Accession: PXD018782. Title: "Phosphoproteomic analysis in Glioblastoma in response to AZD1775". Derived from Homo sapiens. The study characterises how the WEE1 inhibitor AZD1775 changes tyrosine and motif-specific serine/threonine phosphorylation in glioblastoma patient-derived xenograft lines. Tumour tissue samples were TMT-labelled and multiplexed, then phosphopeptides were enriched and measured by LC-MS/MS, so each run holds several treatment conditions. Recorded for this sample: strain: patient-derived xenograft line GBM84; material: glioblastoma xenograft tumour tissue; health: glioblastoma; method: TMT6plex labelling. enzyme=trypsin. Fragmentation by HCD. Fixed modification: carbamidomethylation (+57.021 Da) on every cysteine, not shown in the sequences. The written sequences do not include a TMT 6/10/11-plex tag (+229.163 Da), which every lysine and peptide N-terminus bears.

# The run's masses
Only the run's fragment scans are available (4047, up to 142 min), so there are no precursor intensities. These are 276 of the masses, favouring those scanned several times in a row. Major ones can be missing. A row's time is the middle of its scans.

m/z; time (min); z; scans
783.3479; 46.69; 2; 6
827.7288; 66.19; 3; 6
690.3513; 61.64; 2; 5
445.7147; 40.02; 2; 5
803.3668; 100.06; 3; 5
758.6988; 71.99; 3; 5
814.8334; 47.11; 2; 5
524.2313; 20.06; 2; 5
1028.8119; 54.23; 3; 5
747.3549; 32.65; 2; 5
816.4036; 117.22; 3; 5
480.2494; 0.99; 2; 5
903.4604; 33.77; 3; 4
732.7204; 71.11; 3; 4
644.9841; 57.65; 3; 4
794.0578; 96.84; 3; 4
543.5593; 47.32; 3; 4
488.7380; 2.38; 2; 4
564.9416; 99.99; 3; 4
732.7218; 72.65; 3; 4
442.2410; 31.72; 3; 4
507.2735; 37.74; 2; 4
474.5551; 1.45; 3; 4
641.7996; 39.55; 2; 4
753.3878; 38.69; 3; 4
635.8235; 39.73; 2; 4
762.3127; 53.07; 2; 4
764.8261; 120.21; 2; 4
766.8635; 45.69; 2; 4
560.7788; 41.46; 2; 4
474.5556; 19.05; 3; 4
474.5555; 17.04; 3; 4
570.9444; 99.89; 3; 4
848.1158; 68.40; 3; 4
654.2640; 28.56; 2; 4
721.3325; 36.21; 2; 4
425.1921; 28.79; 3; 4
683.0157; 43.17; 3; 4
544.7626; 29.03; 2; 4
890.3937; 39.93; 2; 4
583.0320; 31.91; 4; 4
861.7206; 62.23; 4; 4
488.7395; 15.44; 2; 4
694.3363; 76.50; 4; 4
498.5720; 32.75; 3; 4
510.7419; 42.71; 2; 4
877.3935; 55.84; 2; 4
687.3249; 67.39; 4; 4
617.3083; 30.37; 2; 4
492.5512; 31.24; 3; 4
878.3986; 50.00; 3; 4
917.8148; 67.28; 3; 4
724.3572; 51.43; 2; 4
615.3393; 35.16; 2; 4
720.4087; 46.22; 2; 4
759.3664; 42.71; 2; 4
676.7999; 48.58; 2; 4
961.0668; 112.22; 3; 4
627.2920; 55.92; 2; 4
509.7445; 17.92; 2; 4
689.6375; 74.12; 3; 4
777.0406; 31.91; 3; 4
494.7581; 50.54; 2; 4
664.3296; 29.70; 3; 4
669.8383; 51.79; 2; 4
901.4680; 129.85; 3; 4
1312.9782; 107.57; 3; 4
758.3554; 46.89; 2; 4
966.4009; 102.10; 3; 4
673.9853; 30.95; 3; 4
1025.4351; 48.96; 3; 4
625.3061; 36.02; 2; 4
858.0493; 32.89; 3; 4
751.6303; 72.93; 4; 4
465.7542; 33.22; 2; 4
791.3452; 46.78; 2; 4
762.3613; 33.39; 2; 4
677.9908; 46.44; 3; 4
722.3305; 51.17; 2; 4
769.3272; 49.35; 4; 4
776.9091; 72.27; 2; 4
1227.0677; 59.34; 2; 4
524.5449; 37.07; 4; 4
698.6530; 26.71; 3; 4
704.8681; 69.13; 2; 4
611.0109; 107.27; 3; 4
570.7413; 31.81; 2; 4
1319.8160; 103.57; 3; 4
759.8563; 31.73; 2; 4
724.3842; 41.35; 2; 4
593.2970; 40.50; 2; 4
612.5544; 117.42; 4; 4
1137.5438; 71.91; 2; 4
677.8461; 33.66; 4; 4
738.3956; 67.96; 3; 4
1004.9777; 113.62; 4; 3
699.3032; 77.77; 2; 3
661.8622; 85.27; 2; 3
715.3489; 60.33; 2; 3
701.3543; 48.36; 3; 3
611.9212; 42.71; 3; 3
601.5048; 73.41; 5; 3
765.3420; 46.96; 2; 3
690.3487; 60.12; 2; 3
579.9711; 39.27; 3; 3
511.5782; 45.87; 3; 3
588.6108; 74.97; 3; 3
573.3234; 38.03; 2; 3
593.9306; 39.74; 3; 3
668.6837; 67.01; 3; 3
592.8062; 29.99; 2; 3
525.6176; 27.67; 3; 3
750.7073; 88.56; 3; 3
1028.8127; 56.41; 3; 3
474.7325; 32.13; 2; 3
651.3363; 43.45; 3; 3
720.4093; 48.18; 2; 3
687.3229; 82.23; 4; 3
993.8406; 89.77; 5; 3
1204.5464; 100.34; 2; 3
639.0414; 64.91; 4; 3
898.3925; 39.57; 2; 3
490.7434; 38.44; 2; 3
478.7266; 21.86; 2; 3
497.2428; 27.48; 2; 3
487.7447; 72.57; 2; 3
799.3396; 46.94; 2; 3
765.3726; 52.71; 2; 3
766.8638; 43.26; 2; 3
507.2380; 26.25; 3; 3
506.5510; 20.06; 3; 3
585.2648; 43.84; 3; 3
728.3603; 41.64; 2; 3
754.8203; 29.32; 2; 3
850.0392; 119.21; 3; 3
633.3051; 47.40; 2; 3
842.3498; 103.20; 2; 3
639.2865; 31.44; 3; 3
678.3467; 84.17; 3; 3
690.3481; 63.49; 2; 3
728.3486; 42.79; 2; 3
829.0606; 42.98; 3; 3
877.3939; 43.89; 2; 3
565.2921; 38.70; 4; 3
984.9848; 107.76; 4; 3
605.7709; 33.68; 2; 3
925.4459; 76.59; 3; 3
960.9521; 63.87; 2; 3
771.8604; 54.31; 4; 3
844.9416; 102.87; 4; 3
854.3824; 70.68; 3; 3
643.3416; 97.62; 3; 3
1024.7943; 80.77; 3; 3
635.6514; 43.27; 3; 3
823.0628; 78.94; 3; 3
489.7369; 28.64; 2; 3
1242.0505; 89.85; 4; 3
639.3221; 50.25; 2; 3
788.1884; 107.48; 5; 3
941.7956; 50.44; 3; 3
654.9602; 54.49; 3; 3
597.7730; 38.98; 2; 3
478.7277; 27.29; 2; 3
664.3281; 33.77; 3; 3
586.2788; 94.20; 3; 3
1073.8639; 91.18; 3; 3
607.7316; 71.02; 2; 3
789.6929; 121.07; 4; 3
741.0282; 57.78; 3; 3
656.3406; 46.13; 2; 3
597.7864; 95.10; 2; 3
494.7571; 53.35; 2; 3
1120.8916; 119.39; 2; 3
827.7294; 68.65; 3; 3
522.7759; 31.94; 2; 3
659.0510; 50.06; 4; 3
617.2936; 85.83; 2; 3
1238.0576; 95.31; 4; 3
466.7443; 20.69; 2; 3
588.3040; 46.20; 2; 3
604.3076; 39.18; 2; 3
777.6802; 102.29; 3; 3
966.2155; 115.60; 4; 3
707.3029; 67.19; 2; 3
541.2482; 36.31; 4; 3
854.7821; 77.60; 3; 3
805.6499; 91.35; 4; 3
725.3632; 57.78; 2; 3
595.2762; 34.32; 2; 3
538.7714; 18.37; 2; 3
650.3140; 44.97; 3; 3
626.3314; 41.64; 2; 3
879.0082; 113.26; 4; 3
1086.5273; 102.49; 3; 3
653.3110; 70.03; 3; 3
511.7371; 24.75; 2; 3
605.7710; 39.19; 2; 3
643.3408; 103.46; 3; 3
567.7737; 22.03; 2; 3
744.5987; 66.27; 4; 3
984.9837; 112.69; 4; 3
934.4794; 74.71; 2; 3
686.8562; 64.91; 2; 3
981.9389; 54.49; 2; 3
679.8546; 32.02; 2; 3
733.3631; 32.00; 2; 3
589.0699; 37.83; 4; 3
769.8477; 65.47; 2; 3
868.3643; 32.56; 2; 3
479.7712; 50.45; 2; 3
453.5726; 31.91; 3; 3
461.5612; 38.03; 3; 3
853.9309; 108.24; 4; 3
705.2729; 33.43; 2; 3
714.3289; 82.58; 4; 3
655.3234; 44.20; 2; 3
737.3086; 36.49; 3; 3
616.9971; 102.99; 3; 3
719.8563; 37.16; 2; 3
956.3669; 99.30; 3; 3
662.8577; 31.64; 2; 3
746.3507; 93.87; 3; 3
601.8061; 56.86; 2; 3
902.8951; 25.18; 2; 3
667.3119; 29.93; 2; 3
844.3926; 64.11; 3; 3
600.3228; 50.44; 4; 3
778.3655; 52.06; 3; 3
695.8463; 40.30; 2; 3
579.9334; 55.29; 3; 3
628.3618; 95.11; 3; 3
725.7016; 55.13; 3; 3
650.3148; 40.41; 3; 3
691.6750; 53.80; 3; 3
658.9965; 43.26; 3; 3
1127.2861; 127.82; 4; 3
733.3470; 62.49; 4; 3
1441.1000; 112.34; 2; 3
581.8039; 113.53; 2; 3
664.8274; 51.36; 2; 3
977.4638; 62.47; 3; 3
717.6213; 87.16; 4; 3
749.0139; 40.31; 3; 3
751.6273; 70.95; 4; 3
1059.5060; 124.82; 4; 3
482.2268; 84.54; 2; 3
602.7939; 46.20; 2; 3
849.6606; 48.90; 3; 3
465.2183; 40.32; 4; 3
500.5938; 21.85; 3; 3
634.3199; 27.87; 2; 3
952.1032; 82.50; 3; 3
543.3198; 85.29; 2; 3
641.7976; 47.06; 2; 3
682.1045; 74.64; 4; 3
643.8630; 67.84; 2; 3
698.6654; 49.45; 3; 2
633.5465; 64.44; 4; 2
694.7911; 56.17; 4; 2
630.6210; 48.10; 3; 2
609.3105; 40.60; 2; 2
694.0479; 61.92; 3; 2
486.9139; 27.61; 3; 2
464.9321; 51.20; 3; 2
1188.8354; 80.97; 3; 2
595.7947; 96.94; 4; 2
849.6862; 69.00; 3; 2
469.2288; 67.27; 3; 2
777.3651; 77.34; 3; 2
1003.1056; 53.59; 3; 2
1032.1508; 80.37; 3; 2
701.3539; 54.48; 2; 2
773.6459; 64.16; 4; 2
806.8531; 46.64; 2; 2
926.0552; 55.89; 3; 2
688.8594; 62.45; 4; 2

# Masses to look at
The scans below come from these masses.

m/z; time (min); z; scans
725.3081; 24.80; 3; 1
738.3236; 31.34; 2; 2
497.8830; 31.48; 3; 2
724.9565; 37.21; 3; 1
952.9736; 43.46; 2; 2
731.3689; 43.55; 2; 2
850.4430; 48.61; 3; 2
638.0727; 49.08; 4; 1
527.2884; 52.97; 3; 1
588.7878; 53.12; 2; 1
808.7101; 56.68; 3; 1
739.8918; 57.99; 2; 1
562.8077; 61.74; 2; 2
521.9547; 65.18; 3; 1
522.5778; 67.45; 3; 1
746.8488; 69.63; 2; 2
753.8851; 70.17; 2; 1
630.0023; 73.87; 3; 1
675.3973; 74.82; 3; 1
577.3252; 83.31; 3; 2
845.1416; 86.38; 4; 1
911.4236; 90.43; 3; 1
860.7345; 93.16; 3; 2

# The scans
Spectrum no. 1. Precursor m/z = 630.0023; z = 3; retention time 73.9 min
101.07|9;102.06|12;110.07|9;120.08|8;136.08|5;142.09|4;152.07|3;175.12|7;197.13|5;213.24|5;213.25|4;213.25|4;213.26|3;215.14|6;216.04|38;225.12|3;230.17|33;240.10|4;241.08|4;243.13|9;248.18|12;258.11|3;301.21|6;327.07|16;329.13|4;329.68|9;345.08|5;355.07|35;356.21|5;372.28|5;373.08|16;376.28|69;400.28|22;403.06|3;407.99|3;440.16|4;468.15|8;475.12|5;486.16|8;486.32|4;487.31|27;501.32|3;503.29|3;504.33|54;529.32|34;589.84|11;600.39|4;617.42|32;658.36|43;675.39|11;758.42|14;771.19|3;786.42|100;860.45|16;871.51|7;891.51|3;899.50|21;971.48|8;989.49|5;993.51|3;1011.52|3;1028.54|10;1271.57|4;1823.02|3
Marked peaks: 376.28 = y1 +K; 504.33 = y2 +Q; 617.42 = y3 +L; 860.45 = y4 +Y(ph); 989.49 = y5 +E; 301.21 = b1 +A; 400.28 = b2 +V; 529.32 = b3 +E; 658.36 = b4 +E; 786.42 = b5 +Q; 899.50 = b6 +I; 1028.54 = b7 +E; 1271.57 = b8 +Y(ph); 486.32 = y2-H2O; 487.31 = y2-NH3; 600.39 = y3-NH3; 971.48 = y5-H2O; 1011.52 = b7-NH3; 372.28 = a2; 501.32 = a3; 758.42 = a5; 871.51 = a6; 215.14 = IE-CO internal; 225.12 = IE-H2O internal; 240.10 = EQ-H2O internal; 243.13 = IE internal; 258.11 = EQ internal; 345.08 = EY(ph)-CO internal; 355.07 = EY(ph)-H2O internal; 373.08 = EY(ph) internal; 468.15 = IEY(ph)-H2O internal; 486.16 = IEY(ph) internal; 101.07 = immonium Q; 102.06 = immonium E; 136.08 = immonium Y; 216.04 = immonium Y(ph); 230.17 = whole tag
Proposed peptides: {"AVEEQIEY(ph)LQK": 0.99}

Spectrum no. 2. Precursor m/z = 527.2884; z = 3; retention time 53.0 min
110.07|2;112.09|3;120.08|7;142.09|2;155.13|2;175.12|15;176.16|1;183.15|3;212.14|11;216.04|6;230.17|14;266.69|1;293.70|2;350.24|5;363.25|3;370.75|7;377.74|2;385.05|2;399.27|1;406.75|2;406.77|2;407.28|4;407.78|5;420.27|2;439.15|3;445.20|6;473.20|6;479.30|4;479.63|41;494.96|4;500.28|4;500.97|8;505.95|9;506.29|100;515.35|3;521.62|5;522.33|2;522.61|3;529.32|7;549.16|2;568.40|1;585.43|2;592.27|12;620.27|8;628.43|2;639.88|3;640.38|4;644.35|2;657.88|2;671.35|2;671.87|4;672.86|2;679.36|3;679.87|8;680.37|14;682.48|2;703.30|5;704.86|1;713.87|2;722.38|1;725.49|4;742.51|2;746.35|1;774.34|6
Marked peaks: 175.12 = y1 +R; 266.69 = y2^2 +K; 742.51 = y4 +PL; 407.28 = y5^2 +A; 473.20 = b1 +Y(ph); 620.27 = b2 +F; 515.35 = y2-NH3; 628.43 = y3-NH3; 725.49 = y4-NH3; 363.25 = y4-NH3^2; 703.30 = b3-CH4SO; 774.34 = b4-CH4SO; 445.20 = a1; 592.27 = a2; 505.95 = precursor-CH4SO^3; 112.09 = immonium R-NH3; 120.08 = immonium F; 216.04 = immonium Y(ph); 230.17 = whole tag
Proposed peptides: {"Y(ph)FM(ox)APLKR": 0.99}

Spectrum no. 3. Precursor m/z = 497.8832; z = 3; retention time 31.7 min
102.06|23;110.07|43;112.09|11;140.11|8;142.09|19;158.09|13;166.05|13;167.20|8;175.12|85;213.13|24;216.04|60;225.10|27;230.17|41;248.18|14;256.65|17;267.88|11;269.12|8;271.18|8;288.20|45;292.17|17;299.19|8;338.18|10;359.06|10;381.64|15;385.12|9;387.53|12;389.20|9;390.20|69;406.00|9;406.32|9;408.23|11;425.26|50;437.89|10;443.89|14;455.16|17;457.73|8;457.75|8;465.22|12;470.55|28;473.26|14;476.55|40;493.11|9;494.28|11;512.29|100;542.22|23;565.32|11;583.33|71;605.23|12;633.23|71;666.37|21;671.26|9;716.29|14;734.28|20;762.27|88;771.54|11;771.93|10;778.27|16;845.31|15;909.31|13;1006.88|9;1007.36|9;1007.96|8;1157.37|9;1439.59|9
Marked peaks: 175.12 = y1 +R; 288.20 = y2 +L; 425.26 = y3 +H; 213.13 = y3^2; 512.29 = y4 +S; 256.65 = y4^2; 583.33 = y5 +A; 292.17 = y5^2; 390.20 = b1 +C; 633.23 = b2 +Y(ph); 762.27 = b3 +E; 909.31 = b4 +M(ox); 158.09 = y1-NH3; 271.18 = y2-NH3; 408.23 = y3-NH3; 494.28 = y4-H2O; 565.32 = y5-H2O; 666.37 = y6-CH4SO; 845.31 = b4-CH4SO; 605.23 = a2; 734.28 = a3; 465.22 = precursor-H3PO4^3; 476.55 = precursor-CH4SO^3; 225.10 = SH internal; 338.18 = SHL internal; 102.06 = immonium E; 110.07 = immonium H; 112.09 = immonium R-NH3; 216.04 = immonium Y(ph); 230.17 = whole tag
Proposed peptides: {"CY(ph)EM(ox)ASHLR": 0.99}

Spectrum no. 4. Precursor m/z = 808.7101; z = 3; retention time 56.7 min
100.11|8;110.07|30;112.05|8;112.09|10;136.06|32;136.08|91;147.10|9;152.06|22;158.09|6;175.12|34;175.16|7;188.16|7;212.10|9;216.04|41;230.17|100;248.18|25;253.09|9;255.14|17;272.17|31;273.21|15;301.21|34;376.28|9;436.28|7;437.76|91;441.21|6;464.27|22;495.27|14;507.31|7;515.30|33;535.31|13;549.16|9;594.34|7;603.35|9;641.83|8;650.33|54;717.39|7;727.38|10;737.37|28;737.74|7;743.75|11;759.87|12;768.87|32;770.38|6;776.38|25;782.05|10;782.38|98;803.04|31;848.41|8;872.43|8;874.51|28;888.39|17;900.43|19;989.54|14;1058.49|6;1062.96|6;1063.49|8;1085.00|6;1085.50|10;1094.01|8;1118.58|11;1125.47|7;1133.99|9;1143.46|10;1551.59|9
Marked peaks: 175.12 = y1 +R; 272.17 = y2 +P; 874.51 = y6; 437.76 = y6^2; 989.54 = y7 +D; 495.27 = y7^2; 1118.58 = y8 +E; 301.21 = b1 +A; 464.27 = b2 +Y; 535.31 = b3 +A; 650.33 = b4 +D; 737.37 = b5 +S; 900.43 = b6 +Y; 1143.46 = b7 +Y(ph); 158.09 = y1-NH3; 255.14 = y2-NH3; 273.21 = a1; 436.28 = a2; 507.31 = a3; 872.43 = a6; 803.04 = precursor-NH3^3; 603.35 = GGMK internal; 112.09 = immonium R-NH3; 136.08 = immonium Y; 216.04 = immonium Y(ph); 230.17 = whole tag
Proposed peptides: {"AYADSYY(ph)YEDGGMKPR": 0.75, "AYADSYYY(ph)EDGGMKPR": 0.20}
Positional isomers that this scan does not fully resolve.

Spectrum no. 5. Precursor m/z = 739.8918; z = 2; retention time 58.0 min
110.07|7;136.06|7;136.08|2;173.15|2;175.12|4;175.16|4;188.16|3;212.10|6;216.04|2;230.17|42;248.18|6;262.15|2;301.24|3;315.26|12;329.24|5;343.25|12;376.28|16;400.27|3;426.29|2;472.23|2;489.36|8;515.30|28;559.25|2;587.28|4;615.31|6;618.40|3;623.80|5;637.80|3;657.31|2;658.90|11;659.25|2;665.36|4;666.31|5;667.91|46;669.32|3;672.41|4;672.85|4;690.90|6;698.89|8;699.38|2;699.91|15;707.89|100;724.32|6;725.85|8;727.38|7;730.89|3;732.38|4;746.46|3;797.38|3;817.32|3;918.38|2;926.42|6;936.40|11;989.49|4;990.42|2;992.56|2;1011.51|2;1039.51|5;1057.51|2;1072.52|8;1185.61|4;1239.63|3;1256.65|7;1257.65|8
Marked peaks: 376.28 = y1 +K; 489.36 = y2 +L; 618.40 = y3 +E; 746.46 = y4 +Q; 989.49 = y5 +Y(ph); 343.25 = b1 +L; 990.42 = b5; 1072.52 = y6-CH4SO; 426.29 = b2-CH4SO; 669.32 = b3-CH4SO; 797.38 = b4-CH4SO; 926.42 = b5-CH4SO; 1039.51 = b6-CH4SO; 315.26 = a1; 690.90 = precursor-H3PO4^2; 707.89 = precursor-CH4SO^2; 730.89 = precursor-H2O^2; 136.08 = immonium Y; 216.04 = immonium Y(ph); 230.17 = whole tag
Proposed peptides: {"LM(ox)Y(ph)QELK": 0.90}

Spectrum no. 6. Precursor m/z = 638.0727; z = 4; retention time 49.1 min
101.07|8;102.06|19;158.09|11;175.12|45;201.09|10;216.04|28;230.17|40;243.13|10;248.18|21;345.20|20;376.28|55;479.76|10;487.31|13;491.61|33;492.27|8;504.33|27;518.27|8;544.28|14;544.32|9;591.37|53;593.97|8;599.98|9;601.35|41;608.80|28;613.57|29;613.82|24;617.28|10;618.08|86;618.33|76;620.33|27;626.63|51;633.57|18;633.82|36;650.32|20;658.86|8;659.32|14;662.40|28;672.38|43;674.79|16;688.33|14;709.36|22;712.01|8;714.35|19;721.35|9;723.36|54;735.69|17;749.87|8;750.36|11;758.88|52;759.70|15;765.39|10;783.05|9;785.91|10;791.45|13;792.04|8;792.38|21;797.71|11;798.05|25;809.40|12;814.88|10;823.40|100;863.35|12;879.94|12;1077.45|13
Marked peaks: 175.12 = y1 +R; 544.32 = y5; 672.38 = y6 +Q; 601.35 = y9^2 +GKD; 658.86 = y10^2 +D; 491.61 = y11^3 +R; 735.69 = y16^3; 345.20 = b1 +D; 492.27 = b2 +F; 620.33 = b3 +Q; 863.35 = b4 +Y(ph); 1077.45 = b6 +VD; 617.28 = b7^2 +R; 674.79 = b8^2 +D; 626.63 = b11^3 +GKD; 688.33 = b13^3 +QG; 721.35 = b14^3 +V; 158.09 = y1-NH3; 785.91 = y12-NH3^2; 613.57 = precursor-H3PO4^4; 633.57 = precursor-H2O^4; 633.82 = precursor-NH3^4; 101.07 = immonium Q; 216.04 = immonium Y(ph); 230.17 = whole tag; 613.82 = precursor-H3PO4^4 iso1
Proposed peptides: {"DFQY(ph)VDRDGKDQGVNVR": 0.99}

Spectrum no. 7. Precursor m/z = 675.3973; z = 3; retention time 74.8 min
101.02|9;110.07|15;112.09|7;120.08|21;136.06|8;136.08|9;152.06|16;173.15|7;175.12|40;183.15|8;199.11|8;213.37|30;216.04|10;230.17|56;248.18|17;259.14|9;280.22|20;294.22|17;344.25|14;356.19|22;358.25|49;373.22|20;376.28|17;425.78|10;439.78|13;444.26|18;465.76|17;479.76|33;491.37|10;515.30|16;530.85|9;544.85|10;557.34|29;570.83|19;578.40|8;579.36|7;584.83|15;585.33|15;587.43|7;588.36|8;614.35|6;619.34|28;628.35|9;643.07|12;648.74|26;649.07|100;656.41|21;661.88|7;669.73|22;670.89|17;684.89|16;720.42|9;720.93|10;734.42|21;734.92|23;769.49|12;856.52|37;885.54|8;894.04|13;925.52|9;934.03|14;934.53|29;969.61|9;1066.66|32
Marked peaks: 175.12 = y1 +R; 373.22 = y3 +PT; 444.26 = y4 +A; 557.34 = y5 +L; 656.41 = y6 +V; 769.49 = y7 +L; 856.52 = y8 +S; 969.61 = y9 +I; 1066.66 = y10 +P; 587.43 = b1 +K; 294.22 = b1^2; 358.25 = b2^2 +Q; 479.76 = b3^2 +Y(ph); 584.83 = b5^2 +PI; 628.35 = b6^2 +S; 684.89 = b7^2 +L; 734.42 = b8^2 +V; 259.14 = y2-NH3; 356.19 = y3-NH3; 619.34 = b6-H2O^2; 669.73 = precursor-NH3^3; 199.11 = PT internal; 112.09 = immonium R-NH3; 136.08 = immonium Y; 216.04 = immonium Y(ph); 230.17 = whole tag; 585.33 = b5^2 iso1; 734.92 = b8^2 iso1
Proposed peptides: {"KQY(ph)PISLVLAPTR": 0.99}

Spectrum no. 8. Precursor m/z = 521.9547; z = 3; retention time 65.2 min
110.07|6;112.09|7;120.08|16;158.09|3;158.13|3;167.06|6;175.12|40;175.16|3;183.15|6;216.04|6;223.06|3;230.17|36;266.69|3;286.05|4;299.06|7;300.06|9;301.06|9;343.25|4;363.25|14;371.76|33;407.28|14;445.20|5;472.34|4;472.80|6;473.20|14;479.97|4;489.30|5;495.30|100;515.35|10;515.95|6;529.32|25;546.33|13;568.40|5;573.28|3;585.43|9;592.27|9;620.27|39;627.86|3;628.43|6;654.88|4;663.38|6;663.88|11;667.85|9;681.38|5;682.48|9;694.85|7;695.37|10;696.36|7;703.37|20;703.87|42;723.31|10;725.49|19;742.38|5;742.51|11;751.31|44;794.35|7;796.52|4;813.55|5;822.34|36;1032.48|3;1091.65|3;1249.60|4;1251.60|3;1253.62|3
Compared with scan 2, the neutral mass is about 16.00 Da lighter. The peaks in common include that scan's b1, b2, y1, y2^2, y4 and y5^2.
Marked peaks: 175.12 = y1 +R; 266.69 = y2^2 +K; 742.51 = y4 +PL; 371.76 = y4^2; 813.55 = y5 +A; 407.28 = y5^2; 472.80 = y6^2 +M; 1091.65 = y7 +F; 546.33 = y7^2; 473.20 = b1 +Y(ph); 620.27 = b2 +F; 751.31 = b3 +M; 822.34 = b4 +A; 1032.48 = b6 +PL; 695.37 = b7^2 +K; 158.09 = y1-NH3; 515.35 = y2-NH3; 628.43 = y3-NH3; 725.49 = y4-NH3; 363.25 = y4-NH3^2; 796.52 = y5-NH3; 445.20 = a1; 592.27 = a2; 723.31 = a3; 794.35 = a4; 489.30 = precursor-H3PO4^3; 515.95 = precursor-H2O^3; 568.40 = PLK internal; 112.09 = immonium R-NH3; 120.08 = immonium F; 216.04 = immonium Y(ph); 230.17 = whole tag
Proposed peptides: {"Y(ph)FMAPLKR": 0.99}

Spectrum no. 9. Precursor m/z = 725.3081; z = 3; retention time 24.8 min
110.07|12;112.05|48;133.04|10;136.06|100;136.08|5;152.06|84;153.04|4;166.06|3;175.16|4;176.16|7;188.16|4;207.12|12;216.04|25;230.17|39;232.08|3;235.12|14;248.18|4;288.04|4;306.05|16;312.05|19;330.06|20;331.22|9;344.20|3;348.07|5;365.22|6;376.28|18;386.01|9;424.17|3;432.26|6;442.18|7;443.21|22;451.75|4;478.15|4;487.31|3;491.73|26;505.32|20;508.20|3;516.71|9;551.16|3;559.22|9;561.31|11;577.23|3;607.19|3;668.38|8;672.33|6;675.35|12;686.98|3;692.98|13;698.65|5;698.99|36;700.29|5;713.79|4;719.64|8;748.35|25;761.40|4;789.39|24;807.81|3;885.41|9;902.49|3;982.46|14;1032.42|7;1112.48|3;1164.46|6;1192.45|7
Marked peaks: 376.28 = y1 +K; 505.32 = y2 +E; 748.35 = y3 +Y(ph); 885.41 = y4 +H; 443.21 = y4^2; 982.46 = y5 +P; 491.73 = y5^2; 331.22 = b1 +T; 432.26 = b2 +T; 561.31 = b3 +E; 675.35 = b4 +N; 789.39 = b5 +N; 1032.42 = b6 +Y(ph); 1192.45 = b7 +C; 713.79 = b9^2 +PH; 487.31 = y2-H2O; 761.40 = a5; 1164.46 = a7; 719.64 = precursor-NH3^3; 478.15 = PHY(ph) internal; 607.19 = PHY(ph)E internal; 110.07 = immonium H; 133.04 = immonium C(cam); 136.08 = immonium Y; 216.04 = immonium Y(ph); 230.17 = whole tag
Proposed peptides: {"TTENNY(ph)CPHY(ph)EK": 0.99}

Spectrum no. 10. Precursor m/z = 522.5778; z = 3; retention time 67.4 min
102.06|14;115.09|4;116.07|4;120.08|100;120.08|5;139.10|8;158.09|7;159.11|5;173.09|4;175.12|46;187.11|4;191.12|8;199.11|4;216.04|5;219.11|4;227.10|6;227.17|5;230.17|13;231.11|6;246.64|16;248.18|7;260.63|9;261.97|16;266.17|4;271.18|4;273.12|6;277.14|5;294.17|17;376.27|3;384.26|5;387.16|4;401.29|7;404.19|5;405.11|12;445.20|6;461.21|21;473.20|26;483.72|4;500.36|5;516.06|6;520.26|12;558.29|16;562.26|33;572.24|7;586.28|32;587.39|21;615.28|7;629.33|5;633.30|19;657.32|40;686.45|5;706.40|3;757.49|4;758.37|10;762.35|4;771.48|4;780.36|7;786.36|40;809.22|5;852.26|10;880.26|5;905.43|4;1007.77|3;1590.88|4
Marked peaks: 175.12 = y1 +R; 404.19 = y3 +ND; 461.21 = y4 +G; 562.26 = y5 +T; 633.30 = y6 +A; 780.36 = y7 +F; 473.20 = b1 +Y(ph); 586.28 = b2 +L; 657.32 = b3 +A; 786.36 = b4 +E; 158.09 = y1-NH3; 273.12 = y2-NH3; 387.16 = y3-NH3; 615.28 = y6-H2O; 762.35 = y7-H2O; 445.20 = a1; 558.29 = a2; 629.33 = a3; 758.37 = a4; 173.09 = AT internal; 191.12 = FA-CO internal; 219.11 = FA internal; 102.06 = immonium E; 120.08 = immonium F; 216.04 = immonium Y(ph); 230.17 = whole tag
Proposed peptides: {"Y(ph)LAEFATGNDR": 0.99}

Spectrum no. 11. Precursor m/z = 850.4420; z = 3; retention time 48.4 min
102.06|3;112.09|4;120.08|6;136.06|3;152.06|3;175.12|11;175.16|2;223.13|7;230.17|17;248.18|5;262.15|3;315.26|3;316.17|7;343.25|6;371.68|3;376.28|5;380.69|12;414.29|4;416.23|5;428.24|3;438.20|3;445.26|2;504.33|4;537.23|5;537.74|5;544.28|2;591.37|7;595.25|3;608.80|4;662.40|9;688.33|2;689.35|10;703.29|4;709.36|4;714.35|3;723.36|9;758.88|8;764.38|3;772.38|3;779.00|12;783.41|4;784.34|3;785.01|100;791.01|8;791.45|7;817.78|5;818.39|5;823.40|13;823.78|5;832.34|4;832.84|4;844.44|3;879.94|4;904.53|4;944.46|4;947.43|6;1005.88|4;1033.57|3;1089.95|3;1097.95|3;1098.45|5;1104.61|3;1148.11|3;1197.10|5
Marked peaks: 376.28 = y1 +K; 504.33 = y2 +Q; 591.37 = y3 +S; 662.40 = y4 +A; 791.45 = y5 +E; 904.53 = y6 +L; 1033.57 = y7 +E; 1104.61 = y8 +A; 544.28 = b4^2; 608.80 = b5^2 +E; 723.36 = b7^2 +TQ; 758.88 = b8^2 +A; 823.40 = b9^2 +E; 879.94 = b10^2 +L; 944.46 = b11^2 +E; 714.35 = b7-H2O^2; 817.78 = precursor-H3PO4^3; 844.44 = precursor-H2O^3; 102.06 = immonium E; 230.17 = whole tag
Proposed peptides: {"QKY(ph)EETQAELEASQK": 0.99}

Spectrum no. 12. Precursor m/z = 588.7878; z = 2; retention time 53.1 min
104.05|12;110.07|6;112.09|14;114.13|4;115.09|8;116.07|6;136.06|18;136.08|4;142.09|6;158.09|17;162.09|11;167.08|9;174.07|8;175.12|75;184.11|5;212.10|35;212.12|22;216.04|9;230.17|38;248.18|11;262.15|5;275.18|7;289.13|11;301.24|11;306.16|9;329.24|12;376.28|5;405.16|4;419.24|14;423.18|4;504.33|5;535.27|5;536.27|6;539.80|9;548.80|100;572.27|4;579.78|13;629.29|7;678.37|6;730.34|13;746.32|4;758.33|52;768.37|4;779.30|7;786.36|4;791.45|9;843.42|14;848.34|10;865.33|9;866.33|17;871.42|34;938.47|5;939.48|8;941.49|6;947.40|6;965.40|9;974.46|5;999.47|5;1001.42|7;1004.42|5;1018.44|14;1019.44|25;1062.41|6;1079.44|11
Marked peaks: 175.12 = y1 +R; 306.16 = y2 +M; 419.24 = y3 +L; 848.34 = y6 +Y(ph)GE; 329.24 = b1 +V; 572.27 = b2 +Y(ph); 629.29 = b3 +G; 758.33 = b4 +E; 871.42 = b5 +L; 158.09 = y1-NH3; 289.13 = y2-NH3; 301.24 = a1; 730.34 = a4; 843.42 = a5; 539.80 = precursor-H3PO4^2; 579.78 = precursor-H2O^2; 104.05 = immonium M; 112.09 = immonium R-NH3; 136.08 = immonium Y; 216.04 = immonium Y(ph); 230.17 = whole tag
Proposed peptides: {"VY(ph)GELMR": 0.99}

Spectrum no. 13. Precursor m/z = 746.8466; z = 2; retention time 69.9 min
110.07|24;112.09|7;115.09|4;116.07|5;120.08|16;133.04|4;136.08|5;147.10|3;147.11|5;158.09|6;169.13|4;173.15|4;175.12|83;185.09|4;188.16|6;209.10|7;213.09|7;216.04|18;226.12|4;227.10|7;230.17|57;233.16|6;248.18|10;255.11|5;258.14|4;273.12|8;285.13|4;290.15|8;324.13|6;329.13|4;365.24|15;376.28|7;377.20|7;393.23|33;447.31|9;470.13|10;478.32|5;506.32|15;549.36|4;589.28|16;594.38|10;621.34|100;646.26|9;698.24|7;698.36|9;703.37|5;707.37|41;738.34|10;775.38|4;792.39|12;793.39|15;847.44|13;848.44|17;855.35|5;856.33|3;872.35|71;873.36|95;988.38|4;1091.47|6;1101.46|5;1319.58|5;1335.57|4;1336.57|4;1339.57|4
Marked peaks: 175.12 = y1 +R; 290.15 = y2 +D; 646.26 = y4 +Y(ph)I; 872.35 = y6 +PE; 393.23 = b1 +Y; 506.32 = b2 +L; 621.34 = b3 +D; 847.44 = b5 +PE; 158.09 = y1-NH3; 273.12 = y2-NH3; 365.24 = a1; 478.32 = a2; 185.09 = DP-CO internal; 213.09 = DP internal; 227.10 = PE internal; 470.13 = PEY(ph) internal; 698.24 = PEY(ph)ID internal; 112.09 = immonium R-NH3; 136.08 = immonium Y; 216.04 = immonium Y(ph); 230.17 = whole tag
Proposed peptides: {"YLDPEY(ph)IDR": 0.99}

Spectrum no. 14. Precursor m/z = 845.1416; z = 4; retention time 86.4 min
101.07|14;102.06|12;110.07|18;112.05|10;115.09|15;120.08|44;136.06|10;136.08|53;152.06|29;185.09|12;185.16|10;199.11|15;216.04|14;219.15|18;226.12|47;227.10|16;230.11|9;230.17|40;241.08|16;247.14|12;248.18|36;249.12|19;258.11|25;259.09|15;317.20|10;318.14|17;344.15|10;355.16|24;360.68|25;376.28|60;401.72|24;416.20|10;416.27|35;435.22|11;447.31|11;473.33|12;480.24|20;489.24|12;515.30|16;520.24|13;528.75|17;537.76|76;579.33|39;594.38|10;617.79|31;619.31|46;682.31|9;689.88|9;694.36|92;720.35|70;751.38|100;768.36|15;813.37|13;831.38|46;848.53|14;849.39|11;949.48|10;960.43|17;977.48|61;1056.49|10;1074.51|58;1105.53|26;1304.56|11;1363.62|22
Marked peaks: 376.28 = y1 +K; 619.31 = y2 +Y(ph); 720.35 = y3 +T; 360.68 = y3^2; 849.39 = y4 +E; 1074.51 = y6 +PQ; 537.76 = y6^2; 1304.56 = y8 +DD; 317.20 = b1 +S; 416.27 = b2 +V; 579.33 = b3 +Y; 694.36 = b4 +D; 751.38 = b5 +G; 977.48 = b7 +PE; 1105.53 = b8 +Q; 1363.62 = b10 +EE; 831.38 = y4-H2O; 416.20 = y4-H2O^2; 960.43 = y5-NH3; 1056.49 = y6-H2O; 528.75 = y6-H2O^2; 949.48 = a7; 199.11 = PE-CO internal; 219.15 = FV-CO internal; 226.12 = PQ internal; 227.10 = PE internal; 230.11 = EQ-CO internal; 241.08 = EE-H2O internal; 247.14 = FV internal; 249.12 = TF internal; 258.11 = EQ internal; 259.09 = EE internal; 344.15 = IDD internal; 355.16 = PEQ internal; 435.22 = STFV internal; 101.07 = immonium Q; 102.06 = immonium E; 120.08 = immonium F; 136.08 = immonium Y; 216.04 = immonium Y(ph); 230.17 = whole tag
Proposed peptides: {"SVYDGPEQEEYSTFVIDDPQETY(ph)K": 0.99}

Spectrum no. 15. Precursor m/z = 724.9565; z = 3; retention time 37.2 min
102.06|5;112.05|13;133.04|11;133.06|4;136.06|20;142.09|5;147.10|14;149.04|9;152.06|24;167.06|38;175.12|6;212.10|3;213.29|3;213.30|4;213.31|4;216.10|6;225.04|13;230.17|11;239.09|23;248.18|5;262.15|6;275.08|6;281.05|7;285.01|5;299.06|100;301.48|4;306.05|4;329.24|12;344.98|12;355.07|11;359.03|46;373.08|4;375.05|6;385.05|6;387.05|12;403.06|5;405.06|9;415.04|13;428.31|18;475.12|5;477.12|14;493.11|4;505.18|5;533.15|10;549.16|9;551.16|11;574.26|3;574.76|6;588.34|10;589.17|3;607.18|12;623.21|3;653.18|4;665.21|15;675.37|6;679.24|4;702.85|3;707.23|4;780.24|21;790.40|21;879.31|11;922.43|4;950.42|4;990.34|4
Marked peaks: 175.12 = y1 +R; 262.15 = y2 +S; 505.18 = y3 +Y(ph); 665.21 = y4 +C; 780.24 = y5 +D; 879.31 = y6 +V; 329.24 = b1 +V; 428.31 = b2 +V; 588.34 = b3 +C; 675.37 = b4 +S; 790.40 = b5 +D; 950.42 = b6 +C; 990.34 = y7-H2O; 922.43 = a6; 102.06 = immonium E; 133.04 = immonium C(cam); 230.17 = whole tag
Proposed peptides: {"VVCSDCNTEVDCY(ph)SR": 0.99}

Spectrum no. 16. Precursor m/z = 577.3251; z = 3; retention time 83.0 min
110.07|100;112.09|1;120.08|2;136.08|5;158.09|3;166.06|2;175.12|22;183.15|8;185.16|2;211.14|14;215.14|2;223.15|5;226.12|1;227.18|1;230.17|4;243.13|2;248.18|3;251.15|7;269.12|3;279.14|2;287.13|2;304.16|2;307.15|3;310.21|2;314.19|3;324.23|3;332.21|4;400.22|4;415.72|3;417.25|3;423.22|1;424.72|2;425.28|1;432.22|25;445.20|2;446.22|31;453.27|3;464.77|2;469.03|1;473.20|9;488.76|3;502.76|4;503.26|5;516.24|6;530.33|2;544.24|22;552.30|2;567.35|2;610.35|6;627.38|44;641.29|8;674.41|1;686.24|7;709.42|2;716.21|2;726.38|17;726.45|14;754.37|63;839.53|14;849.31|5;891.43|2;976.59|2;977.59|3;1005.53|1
Marked peaks: 175.12 = y1 +R; 304.16 = y2 +E; 417.25 = y3 +I; 530.33 = y4 +L; 627.38 = y5 +P; 314.19 = y5^2; 726.45 = y6 +V; 839.53 = y7 +L; 976.59 = y8 +H; 473.20 = b1 +Y(ph); 544.24 = b2 +A; 641.29 = b3 +P; 754.37 = b4 +L; 891.43 = b5 +H; 446.22 = b5^2; 502.76 = b6^2 +L; 552.30 = b7^2 +V; 158.09 = y1-NH3; 287.13 = y2-NH3; 400.22 = y3-NH3; 610.35 = y5-NH3; 709.42 = y6-NH3; 445.20 = a1; 516.24 = a2; 726.38 = a4; 183.15 = PL-CO internal; 211.14 = PL internal; 215.14 = IE-CO internal; 223.15 = LH-CO internal; 227.18 = LI internal; 243.13 = IE internal; 251.15 = LH internal; 310.21 = LVP internal; 324.23 = PLI internal; 453.27 = PLIE internal; 110.07 = immonium H; 112.09 = immonium R-NH3; 136.08 = immonium Y; 230.17 = whole tag
Proposed peptides: {"Y(ph)APLHLVPLIER": 0.99}

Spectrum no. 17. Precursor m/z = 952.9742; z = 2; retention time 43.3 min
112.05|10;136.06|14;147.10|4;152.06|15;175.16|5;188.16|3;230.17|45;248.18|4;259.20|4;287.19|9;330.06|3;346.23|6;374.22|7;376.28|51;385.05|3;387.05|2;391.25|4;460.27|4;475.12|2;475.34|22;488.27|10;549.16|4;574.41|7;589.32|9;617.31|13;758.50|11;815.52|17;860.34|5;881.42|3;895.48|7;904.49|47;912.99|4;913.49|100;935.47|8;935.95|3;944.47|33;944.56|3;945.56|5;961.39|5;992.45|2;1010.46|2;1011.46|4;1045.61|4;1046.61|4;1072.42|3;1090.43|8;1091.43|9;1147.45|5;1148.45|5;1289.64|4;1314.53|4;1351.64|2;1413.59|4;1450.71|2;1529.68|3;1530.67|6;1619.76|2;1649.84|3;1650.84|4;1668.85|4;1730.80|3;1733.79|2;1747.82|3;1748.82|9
Marked peaks: 376.28 = y1 +K; 475.34 = y2 +V; 574.41 = y3 +V; 758.50 = y5 +PS; 815.52 = y6 +G; 944.56 = y7 +E; 1045.61 = y8 +T; 287.19 = b1 +G; 374.22 = b2 +S; 488.27 = b3 +N; 617.31 = b4 +E; 860.34 = b5 +Y(ph); 961.39 = b6 +T; 1090.43 = b7 +E; 1147.45 = b8 +G; 1529.68 = b12; 1072.42 = b7-H2O; 259.20 = a1; 346.23 = a2; 460.27 = a3; 589.32 = a4; 230.17 = whole tag; 1046.61 = y8 iso1; 1091.43 = b7 iso1; 1148.45 = b8 iso1
Proposed peptides: {"GSNEY(ph)TEGPSVVK": 0.99}

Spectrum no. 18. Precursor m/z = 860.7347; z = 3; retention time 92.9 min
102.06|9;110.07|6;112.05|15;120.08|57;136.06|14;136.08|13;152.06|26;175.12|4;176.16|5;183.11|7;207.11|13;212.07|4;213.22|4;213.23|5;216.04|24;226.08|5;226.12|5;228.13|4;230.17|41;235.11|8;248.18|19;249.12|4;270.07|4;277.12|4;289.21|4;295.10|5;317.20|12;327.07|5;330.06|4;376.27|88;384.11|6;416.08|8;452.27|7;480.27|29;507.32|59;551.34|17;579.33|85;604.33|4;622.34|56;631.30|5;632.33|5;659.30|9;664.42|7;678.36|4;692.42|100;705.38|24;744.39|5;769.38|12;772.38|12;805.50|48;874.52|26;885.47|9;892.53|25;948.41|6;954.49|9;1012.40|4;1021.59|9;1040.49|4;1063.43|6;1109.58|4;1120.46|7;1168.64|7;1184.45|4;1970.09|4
Marked peaks: 376.27 = y1 +K; 507.32 = y2 +M; 622.34 = y3 +D; 769.38 = y4 +M(ox); 1012.40 = y5 +Y(ph); 1184.45 = y7 +GD; 317.20 = b1 +S; 480.27 = b2 +Y; 579.33 = b3 +V; 692.42 = b4 +I; 805.50 = b5 +L; 892.53 = b6 +S; 1168.64 = b8 +FE; 604.33 = y3-H2O; 705.38 = y4-CH4SO; 948.41 = y5-CH4SO; 1063.43 = y6-CH4SO; 1120.46 = y7-CH4SO; 874.52 = b6-H2O; 1021.59 = b7-H2O; 289.21 = a1; 452.27 = a2; 551.34 = a3; 664.42 = a4; 207.11 = SF-CO internal; 235.11 = SF internal; 249.12 = FE-CO internal; 277.12 = FE internal; 416.08 = GDY(ph) internal; 102.06 = immonium E; 120.08 = immonium F; 136.08 = immonium Y; 216.04 = immonium Y(ph); 230.17 = whole tag
Proposed peptides: {"SYVILSFENNGDY(ph)M(ox)DMK": 0.99}

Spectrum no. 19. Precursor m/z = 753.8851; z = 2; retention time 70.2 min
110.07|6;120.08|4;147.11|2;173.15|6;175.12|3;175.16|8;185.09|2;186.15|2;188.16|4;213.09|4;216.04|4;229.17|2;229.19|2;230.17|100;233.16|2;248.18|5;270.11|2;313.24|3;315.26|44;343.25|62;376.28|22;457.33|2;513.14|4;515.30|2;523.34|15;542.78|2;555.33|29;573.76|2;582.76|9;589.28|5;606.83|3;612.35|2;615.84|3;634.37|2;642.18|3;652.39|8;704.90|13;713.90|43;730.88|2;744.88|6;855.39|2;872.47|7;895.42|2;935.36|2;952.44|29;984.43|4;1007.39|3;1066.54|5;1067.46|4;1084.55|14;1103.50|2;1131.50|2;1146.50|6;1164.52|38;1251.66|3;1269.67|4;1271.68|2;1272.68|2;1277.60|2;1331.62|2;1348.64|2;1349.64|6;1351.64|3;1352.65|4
Marked peaks: 376.28 = y1 +K; 523.34 = y2 +F; 652.39 = y3 +E; 895.42 = y4 +Y(ph); 952.44 = y5 +G; 1067.46 = y6 +D; 1164.52 = y7 +P; 582.76 = y7^2; 343.25 = b1 +L; 555.33 = b3 +PD; 612.35 = b4 +G; 855.39 = b5 +Y(ph); 984.43 = b6 +E; 1131.50 = b7 +F; 634.37 = y3-H2O; 1146.50 = y7-H2O; 573.76 = y7-H2O^2; 315.26 = a1; 1103.50 = a7; 704.90 = precursor-H3PO4^2; 744.88 = precursor-H2O^2; 185.09 = PD-CO internal; 213.09 = PD internal; 270.11 = PDG internal; 513.14 = PDGY(ph) internal; 642.18 = PDGY(ph)E internal; 120.08 = immonium F; 216.04 = immonium Y(ph); 230.17 = whole tag
Proposed peptides: {"LPDGY(ph)EFK": 0.99}

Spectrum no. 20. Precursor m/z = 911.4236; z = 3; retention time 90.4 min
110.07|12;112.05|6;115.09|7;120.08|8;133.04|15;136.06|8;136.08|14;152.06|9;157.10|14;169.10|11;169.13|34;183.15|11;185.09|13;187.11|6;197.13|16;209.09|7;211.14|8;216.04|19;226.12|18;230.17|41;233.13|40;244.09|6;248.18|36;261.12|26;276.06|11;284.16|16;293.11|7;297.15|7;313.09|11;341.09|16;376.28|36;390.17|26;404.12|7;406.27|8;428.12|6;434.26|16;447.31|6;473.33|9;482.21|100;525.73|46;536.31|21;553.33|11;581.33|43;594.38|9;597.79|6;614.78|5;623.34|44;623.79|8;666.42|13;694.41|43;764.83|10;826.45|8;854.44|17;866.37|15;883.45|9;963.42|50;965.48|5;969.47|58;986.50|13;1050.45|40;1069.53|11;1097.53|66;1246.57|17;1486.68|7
Marked peaks: 376.28 = y1 +K; 536.31 = y2 +C; 623.34 = y3 +S; 866.37 = y4 +Y(ph); 963.42 = y5 +P; 482.21 = y5^2; 1050.45 = y6 +S; 525.73 = y6^2; 1246.57 = y8 +PV; 623.79 = y8^2; 434.26 = b2 +GF; 581.33 = b3 +F; 694.41 = b4 +I; 854.44 = b5 +C; 969.47 = b6 +D; 1097.53 = b7 +Q; 1486.68 = b10 +PYE; 614.78 = y8-H2O^2; 406.27 = a2; 553.33 = a3; 666.42 = a4; 826.45 = a5; 1069.53 = a7; 157.10 = SP-CO internal; 169.10 = VS-H2O internal; 169.13 = PV-CO internal; 185.09 = SP internal; 187.11 = VS internal; 197.13 = PV internal; 226.12 = QP internal; 233.13 = PY-CO internal; 244.09 = DQ internal; 261.12 = PY internal; 276.06 = CD internal; 284.16 = PVS internal; 293.11 = YE internal; 313.09 = PY(ph)-CO internal; 341.09 = PY(ph) internal; 390.17 = PYE internal; 404.12 = CDQ internal; 428.12 = SPY(ph) internal; 120.08 = immonium F; 133.04 = immonium C(cam); 136.08 = immonium Y; 216.04 = immonium Y(ph); 230.17 = whole tag
Proposed peptides: {"GFFICDQPYEPVSPY(ph)SCK": 0.99}

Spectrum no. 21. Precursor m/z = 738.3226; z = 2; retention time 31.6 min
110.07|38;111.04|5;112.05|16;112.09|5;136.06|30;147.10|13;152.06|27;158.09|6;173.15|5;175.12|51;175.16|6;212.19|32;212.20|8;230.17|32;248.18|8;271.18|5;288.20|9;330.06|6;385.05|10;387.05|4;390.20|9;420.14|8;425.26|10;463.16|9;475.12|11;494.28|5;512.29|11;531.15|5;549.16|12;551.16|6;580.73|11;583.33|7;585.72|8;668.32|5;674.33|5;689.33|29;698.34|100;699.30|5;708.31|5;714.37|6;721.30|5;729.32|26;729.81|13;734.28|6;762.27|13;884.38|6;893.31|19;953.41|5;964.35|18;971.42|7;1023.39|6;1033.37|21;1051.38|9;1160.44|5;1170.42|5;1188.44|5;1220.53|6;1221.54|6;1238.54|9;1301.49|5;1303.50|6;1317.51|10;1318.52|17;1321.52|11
Compared with scan 3, the neutral mass is about 16.00 Da lighter. The peaks in common include that scan's b1, b3, y1, y2, y3, y4 and y5. Moved by the same mass: that scan's b4 to 893.31.
Marked peaks: 175.12 = y1 +R; 288.20 = y2 +L; 425.26 = y3 +H; 512.29 = y4 +S; 583.33 = y5 +A; 714.37 = y6 +M; 390.20 = b1 +C; 762.27 = b3 +Y(ph)E; 893.31 = b4 +M; 964.35 = b5 +A; 1051.38 = b6 +S; 1188.44 = b7 +H; 158.09 = y1-NH3; 271.18 = y2-NH3; 494.28 = y4-H2O; 1033.37 = b6-H2O; 1170.42 = b7-H2O; 585.72 = b7-H2O^2; 734.28 = a3; 1023.39 = a6; 1160.44 = a7; 689.33 = precursor-H3PO4^2; 729.32 = precursor-H2O^2; 729.81 = precursor-NH3^2; 110.07 = immonium H; 112.09 = immonium R-NH3; 230.17 = whole tag
Proposed peptides: {"CY(ph)EMASHLR": 0.99}

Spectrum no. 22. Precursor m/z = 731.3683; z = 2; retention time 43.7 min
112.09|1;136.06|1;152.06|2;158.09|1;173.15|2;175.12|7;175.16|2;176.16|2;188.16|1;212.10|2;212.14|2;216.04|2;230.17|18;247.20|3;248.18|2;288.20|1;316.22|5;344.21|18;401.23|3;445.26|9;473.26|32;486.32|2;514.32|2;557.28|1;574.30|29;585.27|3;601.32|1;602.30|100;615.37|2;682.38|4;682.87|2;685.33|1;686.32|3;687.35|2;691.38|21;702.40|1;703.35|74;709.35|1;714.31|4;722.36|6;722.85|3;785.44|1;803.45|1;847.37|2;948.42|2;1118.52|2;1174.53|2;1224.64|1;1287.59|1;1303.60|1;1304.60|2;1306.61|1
Marked peaks: 175.12 = y1 +R; 288.20 = y2 +I; 847.37 = y7; 948.42 = y8 +T; 1118.52 = y10 +GL; 344.21 = b1 +N; 401.23 = b2 +G; 514.32 = b3 +L; 615.37 = b4 +T; 702.40 = b5 +S; 803.45 = b6 +T; 1174.53 = b9 +Y(ph)AG; 158.09 = y1-NH3; 785.44 = b6-H2O; 316.22 = a1; 486.32 = a3; 682.38 = precursor-H3PO4^2; 722.36 = precursor-H2O^2; 722.85 = precursor-NH3^2; 112.09 = immonium R-NH3; 216.04 = immonium Y(ph); 230.17 = whole tag
Proposed peptides: {"NGLTSTY(ph)AGIR": 0.99}

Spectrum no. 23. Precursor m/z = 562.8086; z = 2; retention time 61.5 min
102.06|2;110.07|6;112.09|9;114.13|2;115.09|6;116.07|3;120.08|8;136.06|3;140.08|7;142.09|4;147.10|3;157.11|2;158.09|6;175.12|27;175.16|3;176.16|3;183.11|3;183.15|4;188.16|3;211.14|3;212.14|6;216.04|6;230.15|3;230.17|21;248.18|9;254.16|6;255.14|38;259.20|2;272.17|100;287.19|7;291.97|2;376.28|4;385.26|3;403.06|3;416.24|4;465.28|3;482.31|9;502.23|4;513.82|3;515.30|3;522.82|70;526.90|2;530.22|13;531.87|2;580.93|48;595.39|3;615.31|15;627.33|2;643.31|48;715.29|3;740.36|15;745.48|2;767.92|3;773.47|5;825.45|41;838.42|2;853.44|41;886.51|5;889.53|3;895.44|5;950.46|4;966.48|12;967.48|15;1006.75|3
Marked peaks: 175.12 = y1 +R; 272.17 = y2 +P; 385.26 = y3 +L; 482.31 = y4 +P; 595.39 = y5 +L; 838.42 = y6 +Y(ph); 287.19 = b1 +G; 530.22 = b2 +Y(ph); 643.31 = b3 +L; 740.36 = b4 +P; 853.44 = b5 +L; 157.11 = y1-H2O; 158.09 = y1-NH3; 254.16 = y2-H2O; 255.14 = y2-NH3; 465.28 = y4-NH3; 259.20 = a1; 502.23 = a2; 615.31 = a3; 825.45 = a5; 513.82 = precursor-H3PO4^2; 183.15 = LP-CO internal; 211.14 = LP internal; 112.09 = immonium R-NH3; 216.04 = immonium Y(ph); 230.17 = whole tag
Proposed peptides: {"GY(ph)LPLPR": 0.99}

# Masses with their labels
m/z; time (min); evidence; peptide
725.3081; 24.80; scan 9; TTENNY(ph)CPHY(ph)EK
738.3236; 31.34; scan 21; CY(ph)EMASHLR
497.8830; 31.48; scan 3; CY(ph)EM(ox)ASHLR
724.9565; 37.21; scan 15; VVCSDCNTEVDCY(ph)SR
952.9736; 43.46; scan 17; GSNEY(ph)TEGPSVVK
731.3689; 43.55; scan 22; NGLTSTY(ph)AGIR
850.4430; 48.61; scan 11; QKY(ph)EETQAELEASQK
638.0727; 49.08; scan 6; DFQY(ph)VDRDGKDQGVNVR
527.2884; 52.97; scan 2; Y(ph)FM(ox)APLKR
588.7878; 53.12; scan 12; VY(ph)GELMR
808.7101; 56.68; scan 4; AYADSYY(ph)YEDGGMKPR (site uncertain)
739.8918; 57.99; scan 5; LM(ox)Y(ph)QELK
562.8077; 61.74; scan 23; GY(ph)LPLPR
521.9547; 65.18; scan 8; Y(ph)FMAPLKR
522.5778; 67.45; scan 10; Y(ph)LAEFATGNDR
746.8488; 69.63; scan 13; YLDPEY(ph)IDR
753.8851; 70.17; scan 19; LPDGY(ph)EFK
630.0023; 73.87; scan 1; AVEEQIEY(ph)LQK
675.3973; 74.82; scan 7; KQY(ph)PISLVLAPTR
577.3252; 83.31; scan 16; Y(ph)APLHLVPLIER
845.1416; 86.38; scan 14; SVYDGPEQEEYSTFVIDDPQETY(ph)K
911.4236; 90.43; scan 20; GFFICDQPYEPVSPY(ph)SCK
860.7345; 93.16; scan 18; SYVILSFENNGDY(ph)M(ox)DMK